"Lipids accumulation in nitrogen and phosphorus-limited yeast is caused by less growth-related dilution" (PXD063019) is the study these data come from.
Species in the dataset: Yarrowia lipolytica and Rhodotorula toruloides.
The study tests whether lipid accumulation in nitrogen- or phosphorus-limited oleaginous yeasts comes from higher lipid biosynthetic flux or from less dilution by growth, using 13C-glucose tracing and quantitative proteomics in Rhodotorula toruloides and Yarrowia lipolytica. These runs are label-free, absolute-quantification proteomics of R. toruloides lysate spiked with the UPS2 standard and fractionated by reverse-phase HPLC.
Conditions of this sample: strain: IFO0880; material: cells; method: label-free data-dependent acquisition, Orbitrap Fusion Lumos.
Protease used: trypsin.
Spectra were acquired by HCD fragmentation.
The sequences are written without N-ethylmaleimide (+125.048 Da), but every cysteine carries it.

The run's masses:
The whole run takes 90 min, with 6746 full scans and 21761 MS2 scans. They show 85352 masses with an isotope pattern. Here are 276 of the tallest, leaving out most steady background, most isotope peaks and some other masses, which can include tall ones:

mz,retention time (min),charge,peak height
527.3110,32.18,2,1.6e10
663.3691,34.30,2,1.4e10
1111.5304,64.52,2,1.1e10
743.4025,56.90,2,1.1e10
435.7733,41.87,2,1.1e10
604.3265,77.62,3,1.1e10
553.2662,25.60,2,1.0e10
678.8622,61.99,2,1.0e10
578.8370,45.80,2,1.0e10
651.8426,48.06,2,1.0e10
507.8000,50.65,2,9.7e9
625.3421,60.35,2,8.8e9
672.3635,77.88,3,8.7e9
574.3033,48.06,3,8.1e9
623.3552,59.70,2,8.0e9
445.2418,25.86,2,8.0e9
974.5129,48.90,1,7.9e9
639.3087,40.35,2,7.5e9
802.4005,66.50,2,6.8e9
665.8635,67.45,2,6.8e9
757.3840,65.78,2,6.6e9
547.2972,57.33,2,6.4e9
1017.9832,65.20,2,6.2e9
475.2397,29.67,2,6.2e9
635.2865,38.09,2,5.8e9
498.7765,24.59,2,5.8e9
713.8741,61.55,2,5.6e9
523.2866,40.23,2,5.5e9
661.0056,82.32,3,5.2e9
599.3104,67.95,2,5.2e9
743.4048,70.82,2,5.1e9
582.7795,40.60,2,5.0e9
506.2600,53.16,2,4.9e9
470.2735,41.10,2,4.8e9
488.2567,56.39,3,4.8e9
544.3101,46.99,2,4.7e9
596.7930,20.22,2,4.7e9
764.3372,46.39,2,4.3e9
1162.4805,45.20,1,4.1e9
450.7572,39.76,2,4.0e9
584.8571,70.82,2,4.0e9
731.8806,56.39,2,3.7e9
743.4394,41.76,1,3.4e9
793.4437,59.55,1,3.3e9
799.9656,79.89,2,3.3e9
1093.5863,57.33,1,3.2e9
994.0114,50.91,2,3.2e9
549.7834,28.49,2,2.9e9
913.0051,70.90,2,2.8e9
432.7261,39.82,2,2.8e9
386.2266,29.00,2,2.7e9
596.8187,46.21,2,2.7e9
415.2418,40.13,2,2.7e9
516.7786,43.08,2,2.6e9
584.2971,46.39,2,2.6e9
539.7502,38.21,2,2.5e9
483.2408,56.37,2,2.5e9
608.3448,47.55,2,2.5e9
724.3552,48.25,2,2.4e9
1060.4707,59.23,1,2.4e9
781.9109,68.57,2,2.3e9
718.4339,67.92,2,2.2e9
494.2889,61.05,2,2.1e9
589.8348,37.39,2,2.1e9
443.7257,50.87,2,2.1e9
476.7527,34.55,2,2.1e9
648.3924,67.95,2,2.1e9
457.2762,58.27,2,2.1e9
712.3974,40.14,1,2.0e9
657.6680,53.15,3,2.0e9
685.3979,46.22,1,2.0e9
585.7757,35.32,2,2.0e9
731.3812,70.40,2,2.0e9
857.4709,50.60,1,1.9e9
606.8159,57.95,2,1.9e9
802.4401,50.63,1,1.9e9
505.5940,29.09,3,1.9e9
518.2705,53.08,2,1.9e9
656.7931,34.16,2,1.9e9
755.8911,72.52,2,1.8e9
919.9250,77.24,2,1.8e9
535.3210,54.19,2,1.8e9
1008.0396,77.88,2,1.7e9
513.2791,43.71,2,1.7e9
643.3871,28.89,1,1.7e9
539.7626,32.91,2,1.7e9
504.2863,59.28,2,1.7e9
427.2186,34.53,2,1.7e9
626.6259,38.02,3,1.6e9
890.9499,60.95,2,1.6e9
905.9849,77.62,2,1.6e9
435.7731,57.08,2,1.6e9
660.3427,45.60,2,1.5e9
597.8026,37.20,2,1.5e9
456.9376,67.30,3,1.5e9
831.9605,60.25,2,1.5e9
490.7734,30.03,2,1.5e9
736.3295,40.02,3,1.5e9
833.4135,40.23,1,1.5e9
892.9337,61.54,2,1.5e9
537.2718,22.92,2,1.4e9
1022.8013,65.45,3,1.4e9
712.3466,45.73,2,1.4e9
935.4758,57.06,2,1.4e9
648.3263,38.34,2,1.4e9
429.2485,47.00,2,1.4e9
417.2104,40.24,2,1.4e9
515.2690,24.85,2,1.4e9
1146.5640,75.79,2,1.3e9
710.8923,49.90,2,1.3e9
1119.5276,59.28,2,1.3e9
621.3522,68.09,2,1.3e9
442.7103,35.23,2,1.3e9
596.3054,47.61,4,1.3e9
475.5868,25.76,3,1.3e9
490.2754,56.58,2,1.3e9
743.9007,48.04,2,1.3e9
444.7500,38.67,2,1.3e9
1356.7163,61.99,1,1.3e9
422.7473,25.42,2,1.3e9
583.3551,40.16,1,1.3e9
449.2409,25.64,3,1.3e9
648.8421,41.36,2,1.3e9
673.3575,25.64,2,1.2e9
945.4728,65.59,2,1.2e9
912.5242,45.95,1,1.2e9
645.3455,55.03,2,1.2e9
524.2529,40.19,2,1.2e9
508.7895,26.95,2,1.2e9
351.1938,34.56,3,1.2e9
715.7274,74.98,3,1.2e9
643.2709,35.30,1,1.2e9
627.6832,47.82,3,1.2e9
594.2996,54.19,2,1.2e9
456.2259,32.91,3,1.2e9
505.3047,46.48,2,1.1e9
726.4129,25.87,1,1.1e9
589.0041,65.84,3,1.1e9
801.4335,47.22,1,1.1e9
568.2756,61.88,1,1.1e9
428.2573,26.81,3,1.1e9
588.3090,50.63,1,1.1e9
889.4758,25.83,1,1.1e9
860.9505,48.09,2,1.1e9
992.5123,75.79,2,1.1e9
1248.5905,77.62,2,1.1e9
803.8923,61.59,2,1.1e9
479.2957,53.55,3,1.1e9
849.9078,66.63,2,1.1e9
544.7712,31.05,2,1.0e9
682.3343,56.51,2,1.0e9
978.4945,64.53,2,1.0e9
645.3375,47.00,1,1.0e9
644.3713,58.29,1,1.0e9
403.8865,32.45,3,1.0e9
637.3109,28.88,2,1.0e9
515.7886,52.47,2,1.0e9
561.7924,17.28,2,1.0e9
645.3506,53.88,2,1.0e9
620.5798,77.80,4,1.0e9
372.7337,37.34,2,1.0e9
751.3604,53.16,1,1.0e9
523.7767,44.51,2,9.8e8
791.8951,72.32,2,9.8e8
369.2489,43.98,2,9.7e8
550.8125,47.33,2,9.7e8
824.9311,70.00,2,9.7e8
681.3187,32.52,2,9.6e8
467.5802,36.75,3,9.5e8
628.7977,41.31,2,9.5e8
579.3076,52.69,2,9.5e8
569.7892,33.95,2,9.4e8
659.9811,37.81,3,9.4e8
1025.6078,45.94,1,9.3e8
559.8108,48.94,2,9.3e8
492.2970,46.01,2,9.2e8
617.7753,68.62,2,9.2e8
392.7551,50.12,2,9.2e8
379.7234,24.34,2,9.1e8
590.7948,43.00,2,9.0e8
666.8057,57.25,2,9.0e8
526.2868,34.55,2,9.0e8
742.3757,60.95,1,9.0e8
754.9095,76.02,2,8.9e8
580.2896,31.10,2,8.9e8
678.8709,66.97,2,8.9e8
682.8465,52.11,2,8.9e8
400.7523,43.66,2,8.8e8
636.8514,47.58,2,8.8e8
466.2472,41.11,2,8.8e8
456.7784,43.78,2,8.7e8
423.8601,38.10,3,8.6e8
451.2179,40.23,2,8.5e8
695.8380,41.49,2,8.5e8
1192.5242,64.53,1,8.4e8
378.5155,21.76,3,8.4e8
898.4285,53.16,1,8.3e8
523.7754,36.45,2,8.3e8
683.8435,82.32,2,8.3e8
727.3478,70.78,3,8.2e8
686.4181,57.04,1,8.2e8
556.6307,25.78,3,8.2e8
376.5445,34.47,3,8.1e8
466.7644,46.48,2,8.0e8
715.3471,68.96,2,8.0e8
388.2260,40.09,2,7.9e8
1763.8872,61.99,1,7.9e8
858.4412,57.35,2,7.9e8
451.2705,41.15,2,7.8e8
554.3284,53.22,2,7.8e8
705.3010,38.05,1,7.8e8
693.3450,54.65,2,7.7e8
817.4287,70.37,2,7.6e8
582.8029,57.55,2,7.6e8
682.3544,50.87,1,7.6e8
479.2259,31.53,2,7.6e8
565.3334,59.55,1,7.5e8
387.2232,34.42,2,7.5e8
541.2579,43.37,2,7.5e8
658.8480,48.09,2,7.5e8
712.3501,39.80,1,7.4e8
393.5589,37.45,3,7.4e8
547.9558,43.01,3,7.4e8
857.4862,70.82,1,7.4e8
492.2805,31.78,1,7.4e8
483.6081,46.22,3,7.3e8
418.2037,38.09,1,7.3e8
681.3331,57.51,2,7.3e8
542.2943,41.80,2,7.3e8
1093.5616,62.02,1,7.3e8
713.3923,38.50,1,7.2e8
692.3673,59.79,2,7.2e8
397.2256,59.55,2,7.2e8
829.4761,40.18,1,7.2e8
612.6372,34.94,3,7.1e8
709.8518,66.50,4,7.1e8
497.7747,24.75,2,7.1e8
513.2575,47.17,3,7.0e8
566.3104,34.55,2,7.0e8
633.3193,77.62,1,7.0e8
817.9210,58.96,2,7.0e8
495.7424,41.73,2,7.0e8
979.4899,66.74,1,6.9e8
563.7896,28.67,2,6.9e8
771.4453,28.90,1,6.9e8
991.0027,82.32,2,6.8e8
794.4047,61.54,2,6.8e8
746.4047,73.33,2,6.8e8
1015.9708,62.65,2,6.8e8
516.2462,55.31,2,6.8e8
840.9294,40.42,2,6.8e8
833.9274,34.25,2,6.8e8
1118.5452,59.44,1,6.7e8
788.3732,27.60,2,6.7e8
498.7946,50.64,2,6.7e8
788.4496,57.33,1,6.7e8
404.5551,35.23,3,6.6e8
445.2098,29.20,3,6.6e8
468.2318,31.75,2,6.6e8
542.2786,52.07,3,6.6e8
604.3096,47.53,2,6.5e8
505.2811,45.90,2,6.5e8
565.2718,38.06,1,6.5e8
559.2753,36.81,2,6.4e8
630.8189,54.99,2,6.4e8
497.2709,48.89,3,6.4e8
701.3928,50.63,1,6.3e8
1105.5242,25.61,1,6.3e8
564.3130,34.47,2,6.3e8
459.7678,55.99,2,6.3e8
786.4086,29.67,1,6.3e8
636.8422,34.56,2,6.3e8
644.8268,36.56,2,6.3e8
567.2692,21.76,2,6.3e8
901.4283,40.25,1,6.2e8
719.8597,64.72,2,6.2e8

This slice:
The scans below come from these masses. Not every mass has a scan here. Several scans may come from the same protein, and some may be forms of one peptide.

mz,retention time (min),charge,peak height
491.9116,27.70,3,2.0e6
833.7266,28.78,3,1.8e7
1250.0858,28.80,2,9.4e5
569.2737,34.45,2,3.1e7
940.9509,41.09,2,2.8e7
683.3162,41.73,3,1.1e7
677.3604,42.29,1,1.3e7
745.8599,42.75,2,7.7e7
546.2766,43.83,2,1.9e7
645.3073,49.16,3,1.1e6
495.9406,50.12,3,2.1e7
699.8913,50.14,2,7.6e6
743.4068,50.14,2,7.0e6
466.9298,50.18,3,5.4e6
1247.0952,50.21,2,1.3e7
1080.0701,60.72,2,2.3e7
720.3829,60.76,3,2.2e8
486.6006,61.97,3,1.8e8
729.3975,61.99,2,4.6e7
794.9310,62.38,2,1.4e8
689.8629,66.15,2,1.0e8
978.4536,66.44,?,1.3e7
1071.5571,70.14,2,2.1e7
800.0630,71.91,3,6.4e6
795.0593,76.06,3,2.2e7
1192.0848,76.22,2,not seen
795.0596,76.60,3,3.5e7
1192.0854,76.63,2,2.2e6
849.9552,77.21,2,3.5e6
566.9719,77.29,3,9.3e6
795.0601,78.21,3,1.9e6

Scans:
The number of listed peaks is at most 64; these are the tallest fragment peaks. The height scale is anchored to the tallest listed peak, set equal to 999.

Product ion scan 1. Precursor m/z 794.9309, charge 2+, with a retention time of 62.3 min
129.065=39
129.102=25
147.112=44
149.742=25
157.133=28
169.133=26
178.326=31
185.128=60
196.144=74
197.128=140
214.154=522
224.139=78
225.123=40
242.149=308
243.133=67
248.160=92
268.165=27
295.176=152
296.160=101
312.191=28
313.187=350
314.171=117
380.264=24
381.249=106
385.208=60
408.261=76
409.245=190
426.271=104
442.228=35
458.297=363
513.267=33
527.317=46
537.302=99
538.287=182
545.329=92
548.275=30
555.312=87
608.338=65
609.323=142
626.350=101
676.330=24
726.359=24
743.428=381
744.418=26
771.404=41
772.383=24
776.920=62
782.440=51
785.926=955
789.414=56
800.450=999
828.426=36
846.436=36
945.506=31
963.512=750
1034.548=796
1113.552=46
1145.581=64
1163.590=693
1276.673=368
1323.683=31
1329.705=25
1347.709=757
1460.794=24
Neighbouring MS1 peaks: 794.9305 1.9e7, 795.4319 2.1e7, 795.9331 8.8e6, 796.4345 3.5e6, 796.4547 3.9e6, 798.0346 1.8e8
Peak labels:
147.11 → y1 +K
248.16 → y2 +T
458.30 → y4 +PL
545.33 → y5 +S
743.43 → y7 +PT
800.45 → y8 +G
963.51 → y9 +Y
1034.55 → y10 +A
1163.59 → y11 +E
1276.67 → y12 +L
1347.71 → y13 +A
1460.79 → y14 +I
242.15 → b2 +QI
313.19 → b3 +A
426.27 → b4 +L
555.31 → b5 +E
626.35 → b6 +A
789.41 → b7 +Y
846.44 → b8 +G
129.10 → y1-H2O
527.32 → y5-H2O
782.44 → y8-H2O
945.51 → y9-H2O
1145.58 → y11-H2O
1329.71 → y13-H2O
224.14 → b2-H2O
225.12 → b2-NH3
295.18 → b3-H2O
296.16 → b3-NH3
408.26 → b4-H2O
409.25 → b4-NH3
537.30 → b5-H2O
538.29 → b5-NH3
608.34 → b6-H2O
609.32 → b6-NH3
771.40 → b7-H2O
772.38 → b7-NH3
828.43 → b8-H2O
1113.55 → b11-H2O
1323.68 → b13-H2O
214.15 → a2
785.93 → parent-H2O 2+
157.13 → int(IA-CO)
185.13 → int(IA)
243.13 → int(LE)
312.19 → int(PLT)
314.17 → int(ALE)
385.21 → int(ALEA)
ID: QIALEAYGPTSPLTK (0.99)

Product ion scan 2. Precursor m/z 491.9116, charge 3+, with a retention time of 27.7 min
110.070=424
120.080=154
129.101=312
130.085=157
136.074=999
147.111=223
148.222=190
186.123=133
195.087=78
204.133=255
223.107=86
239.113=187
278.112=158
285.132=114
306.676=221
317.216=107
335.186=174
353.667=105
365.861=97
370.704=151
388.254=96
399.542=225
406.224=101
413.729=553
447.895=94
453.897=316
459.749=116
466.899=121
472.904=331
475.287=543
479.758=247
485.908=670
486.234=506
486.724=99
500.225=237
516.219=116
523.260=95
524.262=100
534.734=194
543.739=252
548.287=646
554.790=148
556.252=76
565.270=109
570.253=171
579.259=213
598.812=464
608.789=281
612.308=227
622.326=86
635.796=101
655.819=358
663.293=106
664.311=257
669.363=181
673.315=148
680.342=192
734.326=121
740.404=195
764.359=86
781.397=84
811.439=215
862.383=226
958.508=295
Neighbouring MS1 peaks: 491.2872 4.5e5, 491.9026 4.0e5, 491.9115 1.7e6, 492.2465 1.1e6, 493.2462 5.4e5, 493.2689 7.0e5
Peak labels:
147.11 → y1 +K
204.13 → y2 +G
317.22 → y3 +L
388.25 → y4 +A
475.29 → y5 +S
306.68 → y6 2+ +H
669.36 → y7 +G
335.19 → y7 2+
740.40 → y8 +A
370.70 → y8 2+
811.44 → y9 +A
406.22 → y9 2+
958.51 → y10 +F
479.76 → y10 2+
548.29 → y11 2+ +H
598.81 → y12 2+ +T
399.54 → y12 3+
680.34 → y13 2+ +Y
453.90 → y13 3+
472.90 → y14 3+ +G
278.11 → b3 +GGY
516.22 → b5 +TH
734.33 → b7 +FA
862.38 → b9 +AG
500.23 → b10 2+ +H
543.74 → b11 2+ +S
579.26 → b12 2+ +A
635.80 → b13 2+ +L
664.31 → b14 2+ +G
129.10 → y1-H2O
130.09 → y1-NH3
186.12 → y2-H2O
534.73 → b11-H2O 2+
570.25 → b12-H2O 2+
485.91 → parent-H2O 3+
486.23 → parent-NH3 3+
195.09 → int(GH)
239.11 → int(TH)
285.13 → int(HF)
110.07 → imm. H
120.08 → imm. F
136.07 → imm. Y
ID: GGYTHFAAGHSALGK (0.99)

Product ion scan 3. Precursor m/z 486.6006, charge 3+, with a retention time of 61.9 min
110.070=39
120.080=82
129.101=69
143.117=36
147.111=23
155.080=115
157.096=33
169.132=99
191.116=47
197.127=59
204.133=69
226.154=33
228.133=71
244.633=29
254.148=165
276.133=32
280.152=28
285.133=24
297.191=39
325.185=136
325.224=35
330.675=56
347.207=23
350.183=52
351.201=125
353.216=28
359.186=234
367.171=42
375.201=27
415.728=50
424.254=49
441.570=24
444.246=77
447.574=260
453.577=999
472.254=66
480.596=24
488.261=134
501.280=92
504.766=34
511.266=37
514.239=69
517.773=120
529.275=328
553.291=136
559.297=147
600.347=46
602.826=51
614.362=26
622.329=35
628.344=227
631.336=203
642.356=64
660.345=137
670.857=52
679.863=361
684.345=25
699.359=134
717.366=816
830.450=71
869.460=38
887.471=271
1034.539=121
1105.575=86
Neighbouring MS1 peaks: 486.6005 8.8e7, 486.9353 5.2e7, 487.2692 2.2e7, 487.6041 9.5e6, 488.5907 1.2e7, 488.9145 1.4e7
Peak labels:
147.11 → y1 +K
204.13 → y2 +G
351.20 → y3 +F
488.26 → y4 +H
244.63 → y4 2+
559.30 → y5 +A
280.15 → y5 2+
660.35 → y6 +T
330.68 → y6 2+
717.37 → y7 +G
359.19 → y7 2+
830.45 → y8 +I
415.73 → y8 2+
887.47 → y9 +G
1034.54 → y10 +F
517.77 → y10 2+
1105.58 → y11 +A
553.29 → y11 2+
602.83 → y12 2+ +V
631.34 → y13 2+ +G
679.86 → y14 2+ +P
453.58 → y14 3+
197.13 → b2 +VP
254.15 → b3 +G
353.22 → b4 +V
424.25 → b5 +A
628.34 → b7 +FG
129.10 → y1-H2O
699.36 → y7-H2O
350.18 → y7-H2O 2+
869.46 → y9-H2O
622.33 → y13-H2O 2+
670.86 → y14-H2O 2+
169.13 → a2
226.15 → a3
325.22 → a4
600.35 → a7
480.60 → parent-H2O 3+
155.08 → int(PG)
157.10 → int(GV)
228.13 → int(GVA)
276.13 → int(AFG)
285.13 → int(HF)
325.19 → int(PGVA)
367.17 → int(GTAH)
375.20 → int(GVAF)
472.25 → int(PGVAF)
529.28 → int(PGVAFG)
110.07 → imm. H
120.08 → imm. F
ID: VPGVAFGIGTAHFGK (0.99)

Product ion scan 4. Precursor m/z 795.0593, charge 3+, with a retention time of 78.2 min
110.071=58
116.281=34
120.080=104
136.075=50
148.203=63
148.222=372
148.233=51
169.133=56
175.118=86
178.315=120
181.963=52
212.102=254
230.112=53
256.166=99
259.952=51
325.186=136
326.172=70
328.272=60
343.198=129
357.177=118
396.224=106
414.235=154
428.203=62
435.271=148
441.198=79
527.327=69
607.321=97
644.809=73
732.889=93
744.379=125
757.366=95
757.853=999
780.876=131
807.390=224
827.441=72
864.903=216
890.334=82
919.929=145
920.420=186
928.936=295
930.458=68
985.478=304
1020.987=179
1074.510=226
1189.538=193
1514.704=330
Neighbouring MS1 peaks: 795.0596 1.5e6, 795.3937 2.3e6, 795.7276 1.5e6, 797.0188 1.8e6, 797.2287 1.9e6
Peak labels:
175.12 → y1 +R
435.27 → y3 +FI
607.32 → y5 +GD
744.38 → y6 +H
930.46 → y7 +W
1074.51 → y9 +SG
1189.54 → y10 +N[Deamidated]
644.81 → y11 2+ +V
1514.70 → y13 +PE
757.85 → y13 2+
807.39 → y14 2+ +V
864.90 → y15 2+ +D
928.94 → y16 2+ +Q
985.48 → y17 2+ +L
1020.99 → y18 2+ +A
230.11 → b3 +ASA
343.20 → b4 +L
414.24 → b5 +A
919.93 → y16-H2O 2+
920.42 → y16-NH3 2+
212.10 → b3-H2O
325.19 → b4-H2O
396.22 → b5-H2O
256.17 → int(ALA)
326.17 → int(VPE)
357.18 → int(LQD)
441.20 → int(DVPE)
110.07 → imm. H
120.08 → imm. F
ID: ASALALQDVPEVN[Deamidated]SGWHGDFIR (0.99)

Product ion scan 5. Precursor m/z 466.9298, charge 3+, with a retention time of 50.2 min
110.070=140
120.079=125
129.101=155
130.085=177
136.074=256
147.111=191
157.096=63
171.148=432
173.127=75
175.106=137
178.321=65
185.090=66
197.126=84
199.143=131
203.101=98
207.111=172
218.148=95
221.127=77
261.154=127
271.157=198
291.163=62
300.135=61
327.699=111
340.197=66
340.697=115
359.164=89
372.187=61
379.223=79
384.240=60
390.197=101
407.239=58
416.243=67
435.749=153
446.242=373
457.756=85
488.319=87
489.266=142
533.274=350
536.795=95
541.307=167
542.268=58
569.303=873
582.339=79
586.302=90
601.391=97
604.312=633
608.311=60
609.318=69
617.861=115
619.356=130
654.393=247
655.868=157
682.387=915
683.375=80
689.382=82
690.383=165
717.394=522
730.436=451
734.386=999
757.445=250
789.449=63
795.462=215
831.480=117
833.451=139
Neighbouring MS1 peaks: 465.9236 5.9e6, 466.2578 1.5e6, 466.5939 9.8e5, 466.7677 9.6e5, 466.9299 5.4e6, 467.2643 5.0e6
Peak labels:
147.11 → y1 +K
218.15 → y2 +A
446.24 → y4 +PM
533.27 → y5 +S
604.31 → y6 +A
717.39 → y7 +L
359.16 → b3 +SDR
569.30 → b5 +PI
682.39 → b6 +I
795.46 → b7 +L
129.10 → y1-H2O
130.09 → y1-NH3
586.30 → y6-H2O
541.31 → a5
654.39 → a6
300.14 → int(PMA)
ID: SDRPIILASPMAK (0.99)

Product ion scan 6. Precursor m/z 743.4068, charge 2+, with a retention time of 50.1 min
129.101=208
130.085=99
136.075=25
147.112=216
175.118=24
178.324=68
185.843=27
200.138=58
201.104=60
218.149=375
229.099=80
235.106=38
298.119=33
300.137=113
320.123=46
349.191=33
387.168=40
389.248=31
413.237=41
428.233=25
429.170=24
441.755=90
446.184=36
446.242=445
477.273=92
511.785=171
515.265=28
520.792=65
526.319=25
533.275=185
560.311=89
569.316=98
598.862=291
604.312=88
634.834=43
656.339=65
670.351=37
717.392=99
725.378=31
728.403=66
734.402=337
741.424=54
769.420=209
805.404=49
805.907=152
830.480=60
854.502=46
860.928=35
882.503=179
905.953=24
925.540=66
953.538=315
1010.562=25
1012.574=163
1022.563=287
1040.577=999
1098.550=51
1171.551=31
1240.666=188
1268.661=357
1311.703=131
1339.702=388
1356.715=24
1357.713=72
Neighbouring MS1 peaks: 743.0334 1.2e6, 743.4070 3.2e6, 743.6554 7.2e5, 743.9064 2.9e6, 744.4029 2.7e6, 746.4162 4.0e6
Compared with scan 5, this peptide measures about 87.03 Da heavier. Recurring here: that scan's y1, y2, y4, y5, y6 and y7. Shifted by that mass: scan 5's b5 to 656.34 (b6 here), b6 to 769.42 (b7 here), b7 to 882.50 (b8 here).
Peak labels:
147.11 → y1 +K
218.15 → y2 +A
349.19 → y3 +M
446.24 → y4 +P
533.28 → y5 +S
604.31 → y6 +A
717.39 → y7 +L
830.48 → y8 +I
598.86 → y11 2+ +RPI
656.34 → b6
769.42 → b7 +I
882.50 → b8 +L
441.76 → b8 2+
953.54 → b9 +A
477.27 → b9 2+
1040.58 → b10 +S
520.79 → b10 2+
569.32 → b11 2+ +P
1268.66 → b12 +M
634.83 → b12 2+
1339.70 → b13 +A
670.35 → b13 2+
129.10 → y1-H2O
130.09 → y1-NH3
200.14 → y2-H2O
428.23 → y4-H2O
515.27 → y5-H2O
429.17 → b4-NH3
1022.56 → b10-H2O
511.79 → b10-H2O 2+
560.31 → b11-H2O 2+
741.42 → a7
925.54 → a9
1012.57 → a10
1240.67 → a12
1311.70 → a13
734.40 → parent-H2O 2+
201.10 → int(PM-CO)
229.10 → int(PM)
300.14 → int(PMA)
387.17 → int(ASPM)
ID: SSDRPIILASPMAK (0.99)

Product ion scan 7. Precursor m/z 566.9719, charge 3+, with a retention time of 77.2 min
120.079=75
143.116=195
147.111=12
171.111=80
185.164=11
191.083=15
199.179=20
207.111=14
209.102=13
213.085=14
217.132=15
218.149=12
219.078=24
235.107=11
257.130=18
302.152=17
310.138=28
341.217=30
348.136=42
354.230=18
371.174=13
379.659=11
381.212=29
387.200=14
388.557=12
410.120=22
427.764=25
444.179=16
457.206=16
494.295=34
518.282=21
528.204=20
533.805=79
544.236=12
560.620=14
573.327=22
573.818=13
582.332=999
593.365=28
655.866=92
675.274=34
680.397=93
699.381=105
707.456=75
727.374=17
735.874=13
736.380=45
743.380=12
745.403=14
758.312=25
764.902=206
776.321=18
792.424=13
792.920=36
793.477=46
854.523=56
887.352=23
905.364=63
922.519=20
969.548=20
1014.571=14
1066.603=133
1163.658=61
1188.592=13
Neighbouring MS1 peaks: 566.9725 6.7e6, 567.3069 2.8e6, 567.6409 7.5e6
Peak labels:
147.11 → y1 +K
341.22 → y3 +PP
707.46 → y6 +PLR
354.23 → y6 2+
854.52 → y7 +F
427.76 → y7 2+
969.55 → y8 +D
1066.60 → y9 +P
533.81 → y9 2+
1163.66 → y10 +P
582.33 → y10 2+
655.87 → y11 2+ +F
699.38 → y12 2+ +S
764.90 → y13 2+ +M
171.11 → b2 +AV
302.15 → b3 +M
573.33 → y10-H2O 2+
573.82 → y10-NH3 2+
371.17 → b4-H2O
143.12 → a2
191.08 → int(MS-CO)
207.11 → int(SF-CO)
213.09 → int(PD)
219.08 → int(MS)
235.11 → int(SF)
310.14 → int(PPD)
457.21 → int(FPPD)
120.08 → imm. F
ID: AVMSFPPDFPLRPPK (0.99)

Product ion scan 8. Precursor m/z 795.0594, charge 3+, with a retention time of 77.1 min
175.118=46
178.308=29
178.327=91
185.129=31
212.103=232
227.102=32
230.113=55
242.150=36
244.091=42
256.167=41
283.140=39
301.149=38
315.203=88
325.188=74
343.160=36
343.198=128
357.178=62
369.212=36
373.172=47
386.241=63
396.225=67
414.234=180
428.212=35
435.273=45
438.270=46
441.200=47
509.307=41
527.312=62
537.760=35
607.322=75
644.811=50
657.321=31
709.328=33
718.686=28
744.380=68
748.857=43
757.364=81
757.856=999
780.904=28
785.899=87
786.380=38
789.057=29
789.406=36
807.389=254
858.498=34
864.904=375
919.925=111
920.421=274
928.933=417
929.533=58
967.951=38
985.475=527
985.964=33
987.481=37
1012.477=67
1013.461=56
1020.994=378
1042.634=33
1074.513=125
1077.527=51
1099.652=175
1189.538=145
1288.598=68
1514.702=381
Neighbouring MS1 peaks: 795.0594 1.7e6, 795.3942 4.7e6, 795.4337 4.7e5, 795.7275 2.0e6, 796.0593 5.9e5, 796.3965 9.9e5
Same precursor as scan 4. Shared peaks include that scan's y11 2+, y13, y13 2+, y14 2+, y15 2+, y16 2+, y17 2+ and y18 2+.
Peak labels:
175.12 → y1 +R
435.27 → y3 +FI
607.32 → y5 +GD
744.38 → y6 +H
987.48 → y8 +GW
1074.51 → y9 +S
537.76 → y9 2+
1189.54 → y10 +N[Deamidated]
1288.60 → y11 +V
644.81 → y11 2+
709.33 → y12 2+ +E
1514.70 → y13 +P
757.86 → y13 2+
807.39 → y14 2+ +V
864.90 → y15 2+ +D
928.93 → y16 2+ +Q
985.48 → y17 2+ +L
1020.99 → y18 2+ +A
1077.53 → y19 2+ +L
230.11 → b3 +ASA
343.20 → b4 +L
414.23 → b5 +A
748.86 → y13-H2O 2+
919.93 → y16-H2O 2+
920.42 → y16-NH3 2+
1012.48 → y18-NH3 2+
212.10 → b3-H2O
325.19 → b4-H2O
396.23 → b5-H2O
509.31 → b6-H2O
315.20 → a4
386.24 → a5
789.06 → parent-H2O 3+
185.13 → int(AL)
227.10 → int(PE)
242.15 → int(LQ)
244.09 → int(QD)
256.17 → int(ALA)
343.16 → int(QDV)
357.18 → int(LQD)
428.21 → int(ALQD)
441.20 → int(DVPE)
ID: ASALALQDVPEVN[Deamidated]SGWHGDFIR (0.99)

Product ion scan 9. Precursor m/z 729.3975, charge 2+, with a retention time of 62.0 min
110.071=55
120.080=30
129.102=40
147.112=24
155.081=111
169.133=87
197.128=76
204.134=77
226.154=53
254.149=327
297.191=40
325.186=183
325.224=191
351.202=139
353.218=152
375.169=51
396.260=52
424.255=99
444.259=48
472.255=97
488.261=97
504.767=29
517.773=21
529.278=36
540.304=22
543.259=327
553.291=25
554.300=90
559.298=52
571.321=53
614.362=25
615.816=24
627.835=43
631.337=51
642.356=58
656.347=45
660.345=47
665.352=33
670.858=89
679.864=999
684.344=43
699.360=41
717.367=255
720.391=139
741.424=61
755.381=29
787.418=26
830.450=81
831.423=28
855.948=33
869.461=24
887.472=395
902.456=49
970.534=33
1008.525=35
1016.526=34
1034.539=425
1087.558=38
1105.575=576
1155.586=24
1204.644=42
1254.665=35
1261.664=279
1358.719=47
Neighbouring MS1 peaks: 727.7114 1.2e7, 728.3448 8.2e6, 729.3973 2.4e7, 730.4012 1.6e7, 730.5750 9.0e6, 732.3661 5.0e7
Same neutral mass as scan 3, in a different charge state and at about the same time. Recurring here: that scan's y8, y9, y10, y10 2+, y11, y11 2+, y13 2+ and y14 2+.
Peak labels:
147.11 → y1 +K
204.13 → y2 +G
351.20 → y3 +F
488.26 → y4 +H
559.30 → y5 +A
660.35 → y6 +T
717.37 → y7 +G
830.45 → y8 +I
887.47 → y9 +G
1034.54 → y10 +F
517.77 → y10 2+
1105.58 → y11 +A
553.29 → y11 2+
1204.64 → y12 +V
1261.66 → y13 +G
631.34 → y13 2+
1358.72 → y14 +P
679.86 → y14 2+
197.13 → b2 +VP
254.15 → b3 +G
353.22 → b4 +V
424.26 → b5 +A
571.32 → b6 +F
741.42 → b8 +GI
970.53 → b11 +GTA
554.30 → b12 2+ +H
1254.67 → b13 +F
627.84 → b13 2+
656.35 → b14 2+ +G
129.10 → y1-H2O
699.36 → y7-H2O
869.46 → y9-H2O
1016.53 → y10-H2O
1087.56 → y11-H2O
670.86 → y14-H2O 2+
169.13 → a2
226.15 → a3
325.22 → a4
396.26 → a5
720.39 → parent-H2O 2+
155.08 → int(PG)
325.19 → int(PGVA)
472.26 → int(PGVAF)
529.28 → int(PGVAFG)
110.07 → imm. H
120.08 → imm. F
ID: VPGVAFGIGTAHFGK (0.99)

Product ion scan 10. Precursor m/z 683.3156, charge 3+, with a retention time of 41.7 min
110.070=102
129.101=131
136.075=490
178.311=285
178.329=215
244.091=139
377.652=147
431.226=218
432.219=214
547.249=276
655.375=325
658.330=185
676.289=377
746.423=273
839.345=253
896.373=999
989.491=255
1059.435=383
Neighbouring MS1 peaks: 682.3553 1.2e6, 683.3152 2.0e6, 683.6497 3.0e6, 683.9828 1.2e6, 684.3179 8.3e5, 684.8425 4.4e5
Peak labels:
432.22 → y4
547.25 → y5 +D
676.29 → y6 +E
839.35 → y7 +Y
896.37 → y8 +G
1059.44 → y9 +Y
746.42 → b7
431.23 → b8 2+ +D
244.09 → int(DQ)
110.07 → imm. H
136.08 → imm. Y
ID: ILHEPGVDQYGYEDAGER (0.90)

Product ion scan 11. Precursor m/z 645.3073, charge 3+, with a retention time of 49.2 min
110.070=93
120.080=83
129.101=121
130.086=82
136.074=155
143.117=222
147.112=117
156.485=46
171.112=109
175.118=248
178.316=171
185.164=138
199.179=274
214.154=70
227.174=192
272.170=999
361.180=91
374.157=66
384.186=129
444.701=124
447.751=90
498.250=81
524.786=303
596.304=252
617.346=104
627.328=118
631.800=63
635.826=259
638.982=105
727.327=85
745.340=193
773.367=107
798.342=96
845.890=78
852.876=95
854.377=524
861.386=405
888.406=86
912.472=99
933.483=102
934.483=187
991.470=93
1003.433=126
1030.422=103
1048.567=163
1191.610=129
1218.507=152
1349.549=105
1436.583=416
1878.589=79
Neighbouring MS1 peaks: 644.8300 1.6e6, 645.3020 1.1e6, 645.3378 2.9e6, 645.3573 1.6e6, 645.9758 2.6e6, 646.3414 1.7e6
Peak labels: nothing assigned
ID: not identified

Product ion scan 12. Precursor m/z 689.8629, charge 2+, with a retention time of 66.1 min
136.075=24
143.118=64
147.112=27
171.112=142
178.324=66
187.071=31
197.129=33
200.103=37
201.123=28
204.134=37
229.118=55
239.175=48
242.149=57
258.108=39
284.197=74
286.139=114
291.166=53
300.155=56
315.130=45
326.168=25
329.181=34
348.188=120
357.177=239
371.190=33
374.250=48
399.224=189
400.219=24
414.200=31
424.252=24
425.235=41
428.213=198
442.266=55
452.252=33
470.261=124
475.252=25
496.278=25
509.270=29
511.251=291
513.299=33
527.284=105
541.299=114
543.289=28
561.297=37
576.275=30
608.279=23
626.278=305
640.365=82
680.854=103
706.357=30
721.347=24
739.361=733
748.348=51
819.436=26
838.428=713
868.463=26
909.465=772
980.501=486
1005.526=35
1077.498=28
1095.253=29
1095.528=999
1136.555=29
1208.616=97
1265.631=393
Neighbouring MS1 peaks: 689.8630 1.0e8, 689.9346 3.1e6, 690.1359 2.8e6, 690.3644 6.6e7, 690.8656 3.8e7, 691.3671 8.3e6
Peak labels:
147.11 → y1 +K
204.13 → y2 +G
291.17 → y3 +S
348.19 → y4 +G
511.25 → y5 +Y
626.28 → y6 +D
739.36 → y7 +L
838.43 → y8 +V
909.47 → y9 +A
980.50 → y10 +A
1095.53 → y11 +D
1208.62 → y12 +I
1265.63 → y13 +G
171.11 → b2 +IG
284.20 → b3 +I
399.22 → b4 +D
470.26 → b5 +A
541.30 → b6 +A
640.37 → b7 +V
721.35 → y7-H2O
452.25 → b5-H2O
143.12 → a2
442.27 → a5
513.30 → a6
680.85 → parent-H2O 2+
187.07 → int(DA)
201.12 → int(ID-CO)
229.12 → int(ID)
242.15 → int(AAV)
258.11 → int(DAA)
286.14 → int(GID)
300.16 → int(IDA)
357.18 → int(GIDA)
371.19 → int(IDAA)
136.08 → imm. Y
ID: IGIDAAVLDYGSGK (0.99)

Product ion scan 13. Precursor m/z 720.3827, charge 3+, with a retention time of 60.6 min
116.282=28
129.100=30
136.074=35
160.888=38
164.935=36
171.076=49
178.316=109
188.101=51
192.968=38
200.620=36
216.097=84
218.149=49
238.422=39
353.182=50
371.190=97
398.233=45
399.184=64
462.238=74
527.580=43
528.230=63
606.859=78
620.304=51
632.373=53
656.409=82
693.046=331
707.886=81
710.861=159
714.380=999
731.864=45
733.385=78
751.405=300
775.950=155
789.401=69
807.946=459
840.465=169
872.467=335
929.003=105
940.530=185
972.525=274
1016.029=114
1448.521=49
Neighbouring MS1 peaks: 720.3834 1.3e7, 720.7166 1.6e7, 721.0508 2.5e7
Peak labels:
218.15 → y2 +AK
462.24 → y4 +PM[Oxidation]
620.30 → y6 +AS
733.39 → y7 +L
606.86 → y11 2+
707.89 → y13 2+ +SD
751.41 → y14 2+ +S
807.95 → y15 2+ +L
872.47 → y16 2+ +E
929.00 → y17 2+ +L
972.53 → y18 2+ +S
1016.03 → y19 2+ +S
216.10 → b2 +QS
129.10 → y1-H2O
775.95 → y15-CH4SO 2+
840.47 → y16-CH4SO 2+
940.53 → y18-CH4SO 2+
399.18 → b4-NH3
528.23 → b5-NH3
188.10 → a2
714.38 → parent-H2O 3+
ID: QSSLELSSDRPIILASPM[Oxidation]AK (0.99)

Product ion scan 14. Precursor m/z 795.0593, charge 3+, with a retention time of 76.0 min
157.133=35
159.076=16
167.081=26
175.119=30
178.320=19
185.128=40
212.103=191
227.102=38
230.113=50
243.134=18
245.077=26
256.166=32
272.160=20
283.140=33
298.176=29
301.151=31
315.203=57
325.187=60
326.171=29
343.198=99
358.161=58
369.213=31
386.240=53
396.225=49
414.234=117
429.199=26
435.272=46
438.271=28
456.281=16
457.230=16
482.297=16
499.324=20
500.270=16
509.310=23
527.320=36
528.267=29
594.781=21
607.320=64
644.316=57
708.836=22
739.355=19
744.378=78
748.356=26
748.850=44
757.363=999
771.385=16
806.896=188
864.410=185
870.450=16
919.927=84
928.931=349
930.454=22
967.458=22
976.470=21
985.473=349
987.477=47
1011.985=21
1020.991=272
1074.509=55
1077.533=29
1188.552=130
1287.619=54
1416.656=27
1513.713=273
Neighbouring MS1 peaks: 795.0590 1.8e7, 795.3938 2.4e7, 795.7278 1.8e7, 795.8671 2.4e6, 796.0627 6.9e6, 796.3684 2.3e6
The same precursor as scan 4, but 2 min earlier. A modification may sit on another residue here, which would move the fragments between the two sites. Recurring here: scan 4's y3, y5, y6, y7, y9, y16 2+, y17 2+ and y18 2+.
Peak labels:
175.12 → y1 +R
435.27 → y3 +FI
607.32 → y5 +GD
744.38 → y6 +H
930.45 → y7 +W
987.48 → y8 +G
1074.51 → y9 +S
1188.55 → y10 +N
594.78 → y10 2+
1287.62 → y11 +V
644.32 → y11 2+
1416.66 → y12 +E
708.84 → y12 2+
1513.71 → y13 +P
757.36 → y13 2+
806.90 → y14 2+ +V
864.41 → y15 2+ +D
928.93 → y16 2+ +Q[Deamidated]
985.47 → y17 2+ +L
1020.99 → y18 2+ +A
1077.53 → y19 2+ +L
159.08 → b2 +AS
230.11 → b3 +A
343.20 → b4 +L
414.23 → b5 +A
527.32 → b6 +L
771.39 → b8 +Q[Deamidated]D
870.45 → b9 +V
748.36 → y13-H2O 2+
748.85 → y13-NH3 2+
919.93 → y16-H2O 2+
976.47 → y17-H2O 2+
1011.99 → y18-H2O 2+
212.10 → b3-H2O
325.19 → b4-H2O
396.23 → b5-H2O
509.31 → b6-H2O
315.20 → a4
386.24 → a5
499.32 → a6
157.13 → int(AL-CO)
185.13 → int(AL)
227.10 → int(PE)
243.13 → int(LQ[Deamidated])
245.08 → int(Q[Deamidated]D)
256.17 → int(ALA)
272.16 → int(SAL)
283.14 → int(VNS-H2O)
301.15 → int(VNS)
326.17 → int(VPE)
358.16 → int(LQ[Deamidated]D)
429.20 → int(ALQ[Deamidated]D)
457.23 → int(LQ[Deamidated]DV)
ID: ASALALQ[Deamidated]DVPEVNSGWHGDFIR (0.99)

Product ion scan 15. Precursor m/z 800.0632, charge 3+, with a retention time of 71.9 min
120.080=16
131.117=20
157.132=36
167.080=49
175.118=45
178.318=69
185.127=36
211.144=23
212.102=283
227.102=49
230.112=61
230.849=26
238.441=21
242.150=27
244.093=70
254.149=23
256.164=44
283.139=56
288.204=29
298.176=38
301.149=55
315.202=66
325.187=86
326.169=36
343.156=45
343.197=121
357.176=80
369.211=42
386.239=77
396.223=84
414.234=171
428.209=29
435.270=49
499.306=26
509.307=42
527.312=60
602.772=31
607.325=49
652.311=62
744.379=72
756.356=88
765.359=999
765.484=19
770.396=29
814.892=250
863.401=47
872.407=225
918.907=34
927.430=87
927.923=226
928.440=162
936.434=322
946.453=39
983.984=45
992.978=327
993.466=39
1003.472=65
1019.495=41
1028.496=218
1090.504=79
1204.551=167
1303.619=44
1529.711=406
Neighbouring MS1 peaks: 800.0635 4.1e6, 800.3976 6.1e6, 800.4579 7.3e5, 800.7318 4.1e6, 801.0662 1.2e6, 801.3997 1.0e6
Relative to scan 8, this peptide measures about 15.01 Da heavier. Recurring here: that scan's b3, b4, b5, y1, y3, y5 and y6. Moved by the same mass, divided by the ion's charge: scan 8's y10 to 1204.55, y11 to 1303.62, y11 2+ to 652.31, y13 to 1529.71, y13 2+ to 765.36.
Peak labels:
175.12 → y1 +R
288.20 → y2 +I
435.27 → y3 +F
607.33 → y5 +GD
744.38 → y6 +H
946.45 → y7 +W[Oxidation]
1003.47 → y8 +G
1090.50 → y9 +S
1204.55 → y10 +N
602.77 → y10 2+
1303.62 → y11 +V
652.31 → y11 2+
1529.71 → y13 +PE
765.36 → y13 2+
814.89 → y14 2+ +V
872.41 → y15 2+ +D
936.43 → y16 2+ +Q
992.98 → y17 2+ +L
1028.50 → y18 2+ +A
230.11 → b3 +ASA
343.20 → b4 +L
414.23 → b5 +A
527.31 → b6 +L
770.40 → b8 +QD
928.44 → y7-H2O
756.36 → y13-H2O 2+
863.40 → y15-H2O 2+
927.43 → y16-H2O 2+
927.92 → y16-NH3 2+
1019.50 → y18-H2O 2+
212.10 → b3-H2O
325.19 → b4-H2O
396.22 → b5-H2O
509.31 → b6-H2O
315.20 → a4
386.24 → a5
157.13 → int(AL-CO)
185.13 → int(AL)
227.10 → int(PE)
242.15 → int(LQ)
244.09 → int(QD)
256.16 → int(ALA)
283.14 → int(VNS-H2O)
301.15 → int(VNS)
326.17 → int(VPE)
357.18 → int(LQD)
120.08 → imm. F
ID: ASALALQDVPEVNSGW[Oxidation]HGDFIR (0.90)

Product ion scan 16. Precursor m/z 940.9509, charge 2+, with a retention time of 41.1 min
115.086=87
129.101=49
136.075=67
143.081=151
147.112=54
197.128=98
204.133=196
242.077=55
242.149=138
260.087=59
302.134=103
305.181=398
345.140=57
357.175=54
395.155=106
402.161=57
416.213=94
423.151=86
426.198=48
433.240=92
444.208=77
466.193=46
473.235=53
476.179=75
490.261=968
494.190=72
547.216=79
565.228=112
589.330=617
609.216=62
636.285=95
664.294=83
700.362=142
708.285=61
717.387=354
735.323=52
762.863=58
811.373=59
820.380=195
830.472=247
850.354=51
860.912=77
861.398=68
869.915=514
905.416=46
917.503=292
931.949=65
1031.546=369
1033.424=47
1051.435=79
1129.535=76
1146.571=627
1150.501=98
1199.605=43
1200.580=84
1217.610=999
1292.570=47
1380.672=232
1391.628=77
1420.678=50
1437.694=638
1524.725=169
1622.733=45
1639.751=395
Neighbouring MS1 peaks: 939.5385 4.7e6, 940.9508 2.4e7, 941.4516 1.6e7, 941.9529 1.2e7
Peak labels:
147.11 → y1 +K
204.13 → y2 +G
305.18 → y3 +T
433.24 → y4 +Q
490.26 → y5 +G
589.33 → y6 +V
717.39 → y7 +Q
830.47 → y8 +L
917.50 → y9 +S
1031.55 → y10 +N
1146.57 → y11 +D
1217.61 → y12 +A
1380.67 → y13 +Y
1437.69 → y14 +G
1524.73 → y15 +S
762.86 → y15 2+
1639.75 → y16 +D
820.38 → y16 2+
869.92 → y17 2+ +V
143.08 → b2 +AA
242.15 → b3 +V
357.18 → b4 +D
444.21 → b5 +S
664.29 → b7 +GY
735.32 → b8 +A
850.35 → b9 +D
1051.44 → b11 +NS
1292.57 → b13 +LQ
129.10 → y1-H2O
416.21 → y4-NH3
473.24 → y5-NH3
700.36 → y7-NH3
1129.54 → y11-NH3
1199.61 → y12-H2O
1200.58 → y12-NH3
1420.68 → y14-NH3
1622.73 → y16-NH3
811.37 → y16-H2O 2+
860.91 → y17-H2O 2+
861.40 → y17-NH3 2+
426.20 → b5-H2O
1033.42 → b11-H2O
115.09 → a2
931.95 → parent-H2O 2+
242.08 → int(DSG-H2O)
260.09 → int(DSG)
302.13 → int(VDS)
423.15 → int(DSGY)
136.08 → imm. Y
ID: AAVDSGYADNSLQVGQTGK (0.99)

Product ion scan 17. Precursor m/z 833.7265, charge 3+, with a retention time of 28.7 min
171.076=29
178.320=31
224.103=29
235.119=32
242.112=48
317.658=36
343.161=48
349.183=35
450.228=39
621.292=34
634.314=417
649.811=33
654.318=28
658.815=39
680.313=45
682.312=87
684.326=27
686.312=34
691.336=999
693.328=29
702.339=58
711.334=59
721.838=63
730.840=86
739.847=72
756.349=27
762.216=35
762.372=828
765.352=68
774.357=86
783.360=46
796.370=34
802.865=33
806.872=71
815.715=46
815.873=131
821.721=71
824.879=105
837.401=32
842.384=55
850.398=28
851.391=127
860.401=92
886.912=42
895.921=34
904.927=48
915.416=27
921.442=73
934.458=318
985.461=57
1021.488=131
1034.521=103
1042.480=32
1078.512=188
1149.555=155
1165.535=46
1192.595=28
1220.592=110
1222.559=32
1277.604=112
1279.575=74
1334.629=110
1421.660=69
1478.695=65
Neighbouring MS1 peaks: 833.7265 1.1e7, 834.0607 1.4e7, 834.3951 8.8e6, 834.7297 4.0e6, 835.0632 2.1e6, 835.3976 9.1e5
Peak labels:
349.18 → y3 +SSR
450.23 → y4 +T
634.31 → y6 +PS
317.66 → y6 2+
691.34 → y7 +G
762.37 → y8 +A
934.46 → y10 +TA
1021.49 → y11 +S
1078.51 → y12 +G
1165.54 → y13 +S
1222.56 → y14 +G
1279.58 → y15 +G
682.31 → b7
850.40 → b9 +PA
921.44 → b10 +A
1034.52 → b11 +I
1149.56 → b12 +D
1220.59 → b13 +A
1277.60 → b14 +G
1334.63 → b15 +G
1421.66 → b16 +S
711.33 → b16 2+
1478.70 → b17 +G
739.85 → b17 2+
783.36 → b18 2+ +S
904.93 → b21 2+ +TAA
242.11 → b3-H2O
343.16 → b4-H2O
658.82 → b15-H2O 2+
702.34 → b16-H2O 2+
730.84 → b17-H2O 2+
774.36 → b18-H2O 2+
824.88 → b19-H2O 2+
860.40 → b20-H2O 2+
895.92 → b21-H2O 2+
654.32 → a7
1192.60 → a13
235.12 → int(PH)
ID: ASTTSPHPAAIDAGGSGSTAAGPSTSSR (0.99)

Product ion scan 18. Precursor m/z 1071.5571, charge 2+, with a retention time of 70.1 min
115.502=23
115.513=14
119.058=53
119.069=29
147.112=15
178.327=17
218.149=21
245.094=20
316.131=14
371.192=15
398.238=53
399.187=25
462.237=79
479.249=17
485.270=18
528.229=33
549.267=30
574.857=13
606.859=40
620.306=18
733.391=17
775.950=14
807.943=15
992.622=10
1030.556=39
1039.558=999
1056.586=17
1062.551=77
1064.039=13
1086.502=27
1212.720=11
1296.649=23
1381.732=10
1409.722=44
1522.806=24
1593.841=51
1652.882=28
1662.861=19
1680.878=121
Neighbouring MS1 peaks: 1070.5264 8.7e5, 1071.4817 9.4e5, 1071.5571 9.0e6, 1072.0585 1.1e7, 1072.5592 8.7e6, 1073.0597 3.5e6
Against scan 13, the neutral mass is about 17.03 Da lighter. The peaks in common include that scan's y2, y4, y6, y7, y11 2+ and y15 2+.
Peak labels:
147.11 → y1 +K
218.15 → y2 +A
462.24 → y4 +PM[Oxidation]
549.27 → y5 +S
620.31 → y6 +A
733.39 → y7 +L
1212.72 → y11
606.86 → y11 2+
807.94 → y15 2+
399.19 → b4
528.23 → b5 +E
1086.50 → b10
1296.65 → b12 +PI
1409.72 → b13 +I
1522.81 → b14 +L
1593.84 → b15 +A
1680.88 → b16 +S
398.24 → y4-CH4SO
485.27 → y5-CH4SO
574.86 → y11-CH4SO 2+
775.95 → y15-CH4SO 2+
1662.86 → b16-H2O
371.19 → a4
1381.73 → a13
1652.88 → a16
1039.56 → parent-CH4SO 2+
1062.55 → parent-H2O 2+
316.13 → int(PM[Oxidation]A)
ID: [Gln->pyro-Glu]-QSSLELSSDRPIILASPM[Oxidation]AK (0.99)

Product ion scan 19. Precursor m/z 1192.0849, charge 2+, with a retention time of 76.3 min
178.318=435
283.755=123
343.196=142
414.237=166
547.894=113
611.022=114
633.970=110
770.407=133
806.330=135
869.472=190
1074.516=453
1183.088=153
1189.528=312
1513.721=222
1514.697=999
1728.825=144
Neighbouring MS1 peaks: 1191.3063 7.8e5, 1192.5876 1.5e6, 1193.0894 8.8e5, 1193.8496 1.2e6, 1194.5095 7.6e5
Same neutral mass as scan 4, in a different charge state, but 2 min earlier. Shared peaks include that scan's b4, b5, y9, y10 and y13.
Peak labels:
1074.52 → y9
1189.53 → y10 +N[Deamidated]
1514.70 → y13 +PEV
1728.83 → y15 +DV
343.20 → b4
414.24 → b5 +A
770.41 → b8 +LQD
869.47 → b9 +V
1183.09 → parent-H2O 2+
ID: ASALALQDVPEVN[Deamidated]SGWHGDFIR (0.90)

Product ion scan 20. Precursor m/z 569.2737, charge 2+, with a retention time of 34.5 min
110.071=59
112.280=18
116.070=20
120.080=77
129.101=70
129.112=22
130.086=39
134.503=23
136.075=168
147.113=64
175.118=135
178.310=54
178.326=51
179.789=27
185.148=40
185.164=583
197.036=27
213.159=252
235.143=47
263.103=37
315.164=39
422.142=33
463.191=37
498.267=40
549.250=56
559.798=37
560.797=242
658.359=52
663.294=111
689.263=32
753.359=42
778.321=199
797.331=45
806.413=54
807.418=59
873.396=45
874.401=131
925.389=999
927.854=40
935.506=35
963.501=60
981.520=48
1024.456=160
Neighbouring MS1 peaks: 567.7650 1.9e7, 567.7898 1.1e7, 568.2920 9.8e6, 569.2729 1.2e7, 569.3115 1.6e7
Peak labels:
147.11 → y1 +K
549.25 → y5
663.29 → y6 +N
778.32 → y7 +D
925.39 → y8 +F
1024.46 → y9 +V
213.16 → b2 +IV
129.10 → y1-H2O
130.09 → y1-NH3
315.16 → y3-H2O
185.16 → a2
263.10 → int(FD)
120.08 → imm. F
ID: IVFDNSEEGK (0.99)

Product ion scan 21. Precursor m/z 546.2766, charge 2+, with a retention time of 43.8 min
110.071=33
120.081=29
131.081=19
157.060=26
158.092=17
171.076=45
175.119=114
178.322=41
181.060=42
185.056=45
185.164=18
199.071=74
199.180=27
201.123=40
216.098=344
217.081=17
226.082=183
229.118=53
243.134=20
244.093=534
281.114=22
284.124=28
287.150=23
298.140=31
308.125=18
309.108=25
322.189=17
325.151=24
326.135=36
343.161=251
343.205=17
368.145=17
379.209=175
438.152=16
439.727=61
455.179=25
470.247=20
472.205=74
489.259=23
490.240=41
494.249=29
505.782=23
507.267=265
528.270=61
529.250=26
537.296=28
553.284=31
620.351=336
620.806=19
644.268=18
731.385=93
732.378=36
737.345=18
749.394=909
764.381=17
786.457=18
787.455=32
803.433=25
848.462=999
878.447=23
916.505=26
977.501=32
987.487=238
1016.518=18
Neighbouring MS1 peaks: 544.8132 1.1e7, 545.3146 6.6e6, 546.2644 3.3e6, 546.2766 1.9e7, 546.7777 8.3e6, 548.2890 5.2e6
Peak labels:
175.12 → y1 +R
322.19 → y2 +F
379.21 → y3 +G
507.27 → y4 +Q
620.35 → y5 +I
749.39 → y6 +E
848.46 → y7 +V
977.50 → y8 +E
489.26 → y8 2+
244.09 → b2 +NE
343.16 → b3 +V
472.21 → b4 +E
158.09 → y1-NH3
490.24 → y4-NH3
731.39 → y6-H2O
226.08 → b2-H2O
325.15 → b3-H2O
326.14 → b3-NH3
455.18 → b4-NH3
216.10 → a2
201.12 → int(EV-CO)
229.12 → int(EV)
243.13 → int(EI)
120.08 → imm. F
ID: NEVEIQGFR (0.99)

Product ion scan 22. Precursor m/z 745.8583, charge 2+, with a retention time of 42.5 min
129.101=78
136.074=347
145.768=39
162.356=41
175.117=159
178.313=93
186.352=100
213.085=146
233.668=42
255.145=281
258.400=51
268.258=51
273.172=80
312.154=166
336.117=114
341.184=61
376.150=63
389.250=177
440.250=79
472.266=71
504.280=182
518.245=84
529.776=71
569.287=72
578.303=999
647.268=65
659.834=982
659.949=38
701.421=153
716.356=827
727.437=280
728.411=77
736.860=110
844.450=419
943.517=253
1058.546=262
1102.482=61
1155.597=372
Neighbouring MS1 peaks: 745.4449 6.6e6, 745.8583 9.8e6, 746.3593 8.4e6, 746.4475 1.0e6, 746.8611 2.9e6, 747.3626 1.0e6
Peak labels:
175.12 → y1 +R
389.25 → y3 +LT
504.28 → y4 +D
716.36 → y6 +PD
844.45 → y7 +K
943.52 → y8 +V
472.27 → y8 2+
1058.55 → y9 +D
529.78 → y9 2+
1155.60 → y10 +P
578.30 → y10 2+
659.83 → y11 2+ +Y
336.12 → b3 +GDY
647.27 → b6 +PDV
736.86 → parent-H2O 2+
213.09 → int(PD)
312.15 → int(PDV)
341.18 → int(KPD)
376.15 → int(DYP)
440.25 → int(PDVK)
136.07 → imm. Y
ID: GDYPDVKPDDLTR (0.99)

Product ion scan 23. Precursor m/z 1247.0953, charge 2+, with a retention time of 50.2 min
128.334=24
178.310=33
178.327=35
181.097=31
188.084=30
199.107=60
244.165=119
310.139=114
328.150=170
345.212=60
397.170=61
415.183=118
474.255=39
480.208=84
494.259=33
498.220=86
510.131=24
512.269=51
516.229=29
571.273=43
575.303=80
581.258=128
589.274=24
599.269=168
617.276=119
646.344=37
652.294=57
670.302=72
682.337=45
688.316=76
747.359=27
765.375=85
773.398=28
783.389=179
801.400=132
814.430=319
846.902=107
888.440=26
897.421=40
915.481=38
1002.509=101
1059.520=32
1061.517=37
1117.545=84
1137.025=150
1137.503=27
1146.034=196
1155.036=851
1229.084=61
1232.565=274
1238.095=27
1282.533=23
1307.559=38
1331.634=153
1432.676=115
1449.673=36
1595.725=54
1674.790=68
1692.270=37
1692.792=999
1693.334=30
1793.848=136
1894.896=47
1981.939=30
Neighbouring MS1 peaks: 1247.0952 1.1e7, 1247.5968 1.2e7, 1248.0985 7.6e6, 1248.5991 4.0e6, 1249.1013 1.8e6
Peak labels:
244.17 → y2 +PK
345.21 → y3 +T
474.26 → y4 +E
575.30 → y5 +T
646.34 → y6 +A
814.43 → y8 +PA
915.48 → y9 +T
1002.51 → y10 +S
1117.55 → y11 +D
1232.57 → y12 +D
1331.63 → y13 +V
1432.68 → y14 +T
1595.73 → y15 +Y
1692.79 → y16 +P
846.90 → y16 2+
1793.85 → y17 +T
897.42 → y17 2+
1894.90 → y18 +T
1981.94 → y19 +S
1155.04 → y22 2+ +PTE
512.27 → b5
801.40 → b8 +STT
1061.52 → b10 +PY
1674.79 → y16-H2O
1146.03 → y22-H2O 2+
494.26 → b5-H2O
682.34 → b7-H2O
783.39 → b8-H2O
1238.10 → parent-H2O 2+
181.10 → int(PT-H2O)
199.11 → int(PT)
310.14 → int(PTE-H2O)
328.15 → int(PTE)
415.18 → int(PTES)
516.23 → int(PTEST)
571.27 → int(PAATET)
617.28 → int(PTESTT)
ID: AIPTESTTPYTVDDSTPAATETPK (0.99)

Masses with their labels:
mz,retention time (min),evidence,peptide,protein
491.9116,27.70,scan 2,GGYTHFAAGHSALGK,Probable electron transfer flavoprotein subunit alpha (A0A061BB11)
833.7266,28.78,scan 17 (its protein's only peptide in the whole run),ASTTSPHPAAIDAGGSGSTAAGPSTSSR,BY PROTMAP: gi|342321213|gb|EGU13148.1| Proteophosphoglycan ppg4 [Rhodotorula glutinis ATCC 204091] (A0A0K3CSB3) (rests on one peptide)
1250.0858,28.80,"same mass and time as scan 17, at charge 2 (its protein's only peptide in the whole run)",ASTTSPHPAAIDAGGSGSTAAGPSTSSR,BY PROTMAP: gi|342321213|gb|EGU13148.1| Proteophosphoglycan ppg4 [Rhodotorula glutinis ATCC 204091] (A0A0K3CSB3) (rests on one peptide)
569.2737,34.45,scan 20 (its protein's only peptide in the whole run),IVFDNSEEGK,Deoxyhypusine hydroxylase (A0A0K3C5X8) (rests on one peptide)
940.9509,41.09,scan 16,AAVDSGYADNSLQVGQTGK,Probable electron transfer flavoprotein subunit alpha (A0A061BB11)
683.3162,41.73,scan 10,ILHEPGVDQYGYEDAGER,E2 ubiquitin-conjugating enzyme (A0A0K3CT15)
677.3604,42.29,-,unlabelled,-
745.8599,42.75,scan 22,GDYPDVKPDDLTR,FGENESH: predicted gene_6.367 protein (A0A0K3CCV4)
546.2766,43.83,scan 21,NEVEIQGFR,BY PROTMAP: gi|472585171|gb|EMS22737.1| xaa-pro aminopeptidase [Rhodosporidium toruloides NP11] gi|647400063|emb|CDR45168.1| RHTO0S10e05952g1_1 [Rhodosporidium toruloides] (A0A0K3CFN2)
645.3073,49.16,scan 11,unlabelled,-
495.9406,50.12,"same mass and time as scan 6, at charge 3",SSDRPIILASPMAK,Acetyltransferase component of pyruvate dehydrogenase complex (A0A061B0V2)
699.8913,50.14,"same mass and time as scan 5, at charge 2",SDRPIILASPMAK,Acetyltransferase component of pyruvate dehydrogenase complex (A0A061B0V2)
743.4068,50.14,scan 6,SSDRPIILASPMAK,Acetyltransferase component of pyruvate dehydrogenase complex (A0A061B0V2)
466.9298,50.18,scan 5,SDRPIILASPMAK,Acetyltransferase component of pyruvate dehydrogenase complex (A0A061B0V2)
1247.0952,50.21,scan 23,AIPTESTTPYTVDDSTPAATETPK,FGENESH: predicted gene_6.367 protein (A0A0K3CCV4)
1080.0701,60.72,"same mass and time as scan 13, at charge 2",QSSLELSSDRPIILASPM[Oxidation]AK,Acetyltransferase component of pyruvate dehydrogenase complex (A0A061B0V2)
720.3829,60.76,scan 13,QSSLELSSDRPIILASPM[Oxidation]AK,Acetyltransferase component of pyruvate dehydrogenase complex (A0A061B0V2)
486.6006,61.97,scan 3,VPGVAFGIGTAHFGK,BY PROTMAP: gi|472587808|gb|EMS25304.1| indole-3-acetaldehyde reductase (NADPH) [Rhodosporidium toruloides NP11] gi|647398869|emb|CDR43119.1| RHTO0S07e08504g1_1 [Rhodosporidium toruloides] (A0A0K3CGF4)
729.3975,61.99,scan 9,VPGVAFGIGTAHFGK,BY PROTMAP: gi|472587808|gb|EMS25304.1| indole-3-acetaldehyde reductase (NADPH) [Rhodosporidium toruloides NP11] gi|647398869|emb|CDR43119.1| RHTO0S07e08504g1_1 [Rhodosporidium toruloides] (A0A0K3CGF4)
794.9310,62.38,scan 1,QIALEAYGPTSPLTK,BY PROTMAP: gi|472587808|gb|EMS25304.1| indole-3-acetaldehyde reductase (NADPH) [Rhodosporidium toruloides NP11] gi|647398869|emb|CDR43119.1| RHTO0S07e08504g1_1 [Rhodosporidium toruloides] (A0A0K3CGF4)
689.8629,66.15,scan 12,IGIDAAVLDYGSGK,BY PROTMAP: gi|472585171|gb|EMS22737.1| xaa-pro aminopeptidase [Rhodosporidium toruloides NP11] gi|647400063|emb|CDR45168.1| RHTO0S10e05952g1_1 [Rhodosporidium toruloides] (A0A0K3CFN2)
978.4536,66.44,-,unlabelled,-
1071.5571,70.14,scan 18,[Gln->pyro-Glu]-QSSLELSSDRPIILASPM[Oxidation]AK,Acetyltransferase component of pyruvate dehydrogenase complex (A0A061B0V2)
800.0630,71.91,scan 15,ASALALQDVPEVNSGW[Oxidation]HGDFIR,Acetyltransferase component of pyruvate dehydrogenase complex (A0A061B0V2)
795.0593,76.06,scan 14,ASALALQ[Deamidated]DVPEVNSGWHGDFIR,Acetyltransferase component of pyruvate dehydrogenase complex (A0A061B0V2)
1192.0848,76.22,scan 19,ASALALQDVPEVN[Deamidated]SGWHGDFIR,Acetyltransferase component of pyruvate dehydrogenase complex (A0A061B0V2)
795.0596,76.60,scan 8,ASALALQDVPEVN[Deamidated]SGWHGDFIR,Acetyltransferase component of pyruvate dehydrogenase complex (A0A061B0V2)
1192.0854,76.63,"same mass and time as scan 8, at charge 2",ASALALQDVPEVN[Deamidated]SGWHGDFIR,Acetyltransferase component of pyruvate dehydrogenase complex (A0A061B0V2)
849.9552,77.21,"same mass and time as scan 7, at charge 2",AVMSFPPDFPLRPPK,E2 ubiquitin-conjugating enzyme (A0A0K3CT15)
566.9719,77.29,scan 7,AVMSFPPDFPLRPPK,E2 ubiquitin-conjugating enzyme (A0A0K3CT15)
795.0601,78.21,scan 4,ASALALQDVPEVN[Deamidated]SGWHGDFIR,Acetyltransferase component of pyruvate dehydrogenase complex (A0A061B0V2)

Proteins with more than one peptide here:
- Scans 1, 3 and 9: 2 peptides of BY PROTMAP: gi|472587808|gb|EMS25304.1| indole-3-acetaldehyde reductase (NADPH) [Rhodosporidium toruloides NP11] gi|647398869|emb|CDR43119.1| RHTO0S07e08504g1_1 [Rhodosporidium toruloides] (FGENESH: predicted gene_7.284, A0A0K3CGF4). These scans cover residues 15-29 and 191-205 of its 300 residues.
- Scans 2 and 16: 2 peptides of Probable electron transfer flavoprotein subunit alpha (RHTO0S_09e00166g, A0A061BB11). These scans cover residues 111-125 and 260-278 of its 345 residues.
- Scans 4, 5, 6, 8, 13, 14, 15, 18 and 19: 4 peptides of Acetyltransferase component of pyruvate dehydrogenase complex (RHTO0S_08e01816g, A0A061B0V2). These scans cover residues 260-279 and 413-434 of its 578 residues.
- Scans 7 and 10: 2 peptides of E2 ubiquitin-conjugating enzyme (FGENESH: predicted gene_13.37, A0A0K3CT15). These scans cover residues 57-71 and 93-110 of its 170 residues.
- Scans 12 and 21: 2 peptides of BY PROTMAP: gi|472585171|gb|EMS22737.1| xaa-pro aminopeptidase [Rhodosporidium toruloides NP11] gi|647400063|emb|CDR45168.1| RHTO0S10e05952g1_1 [Rhodosporidium toruloides] (FGENESH: predicted gene_6.155, A0A0K3CFN2). These scans cover residues 158-171 and 356-364 of its 648 residues.
- Scans 22 and 23: 2 peptides of FGENESH: predicted gene_6.367 protein (FGENESH: predicted gene_6.367, A0A0K3CCV4). These scans cover residues 60-72 and 249-272 of its 343 residues.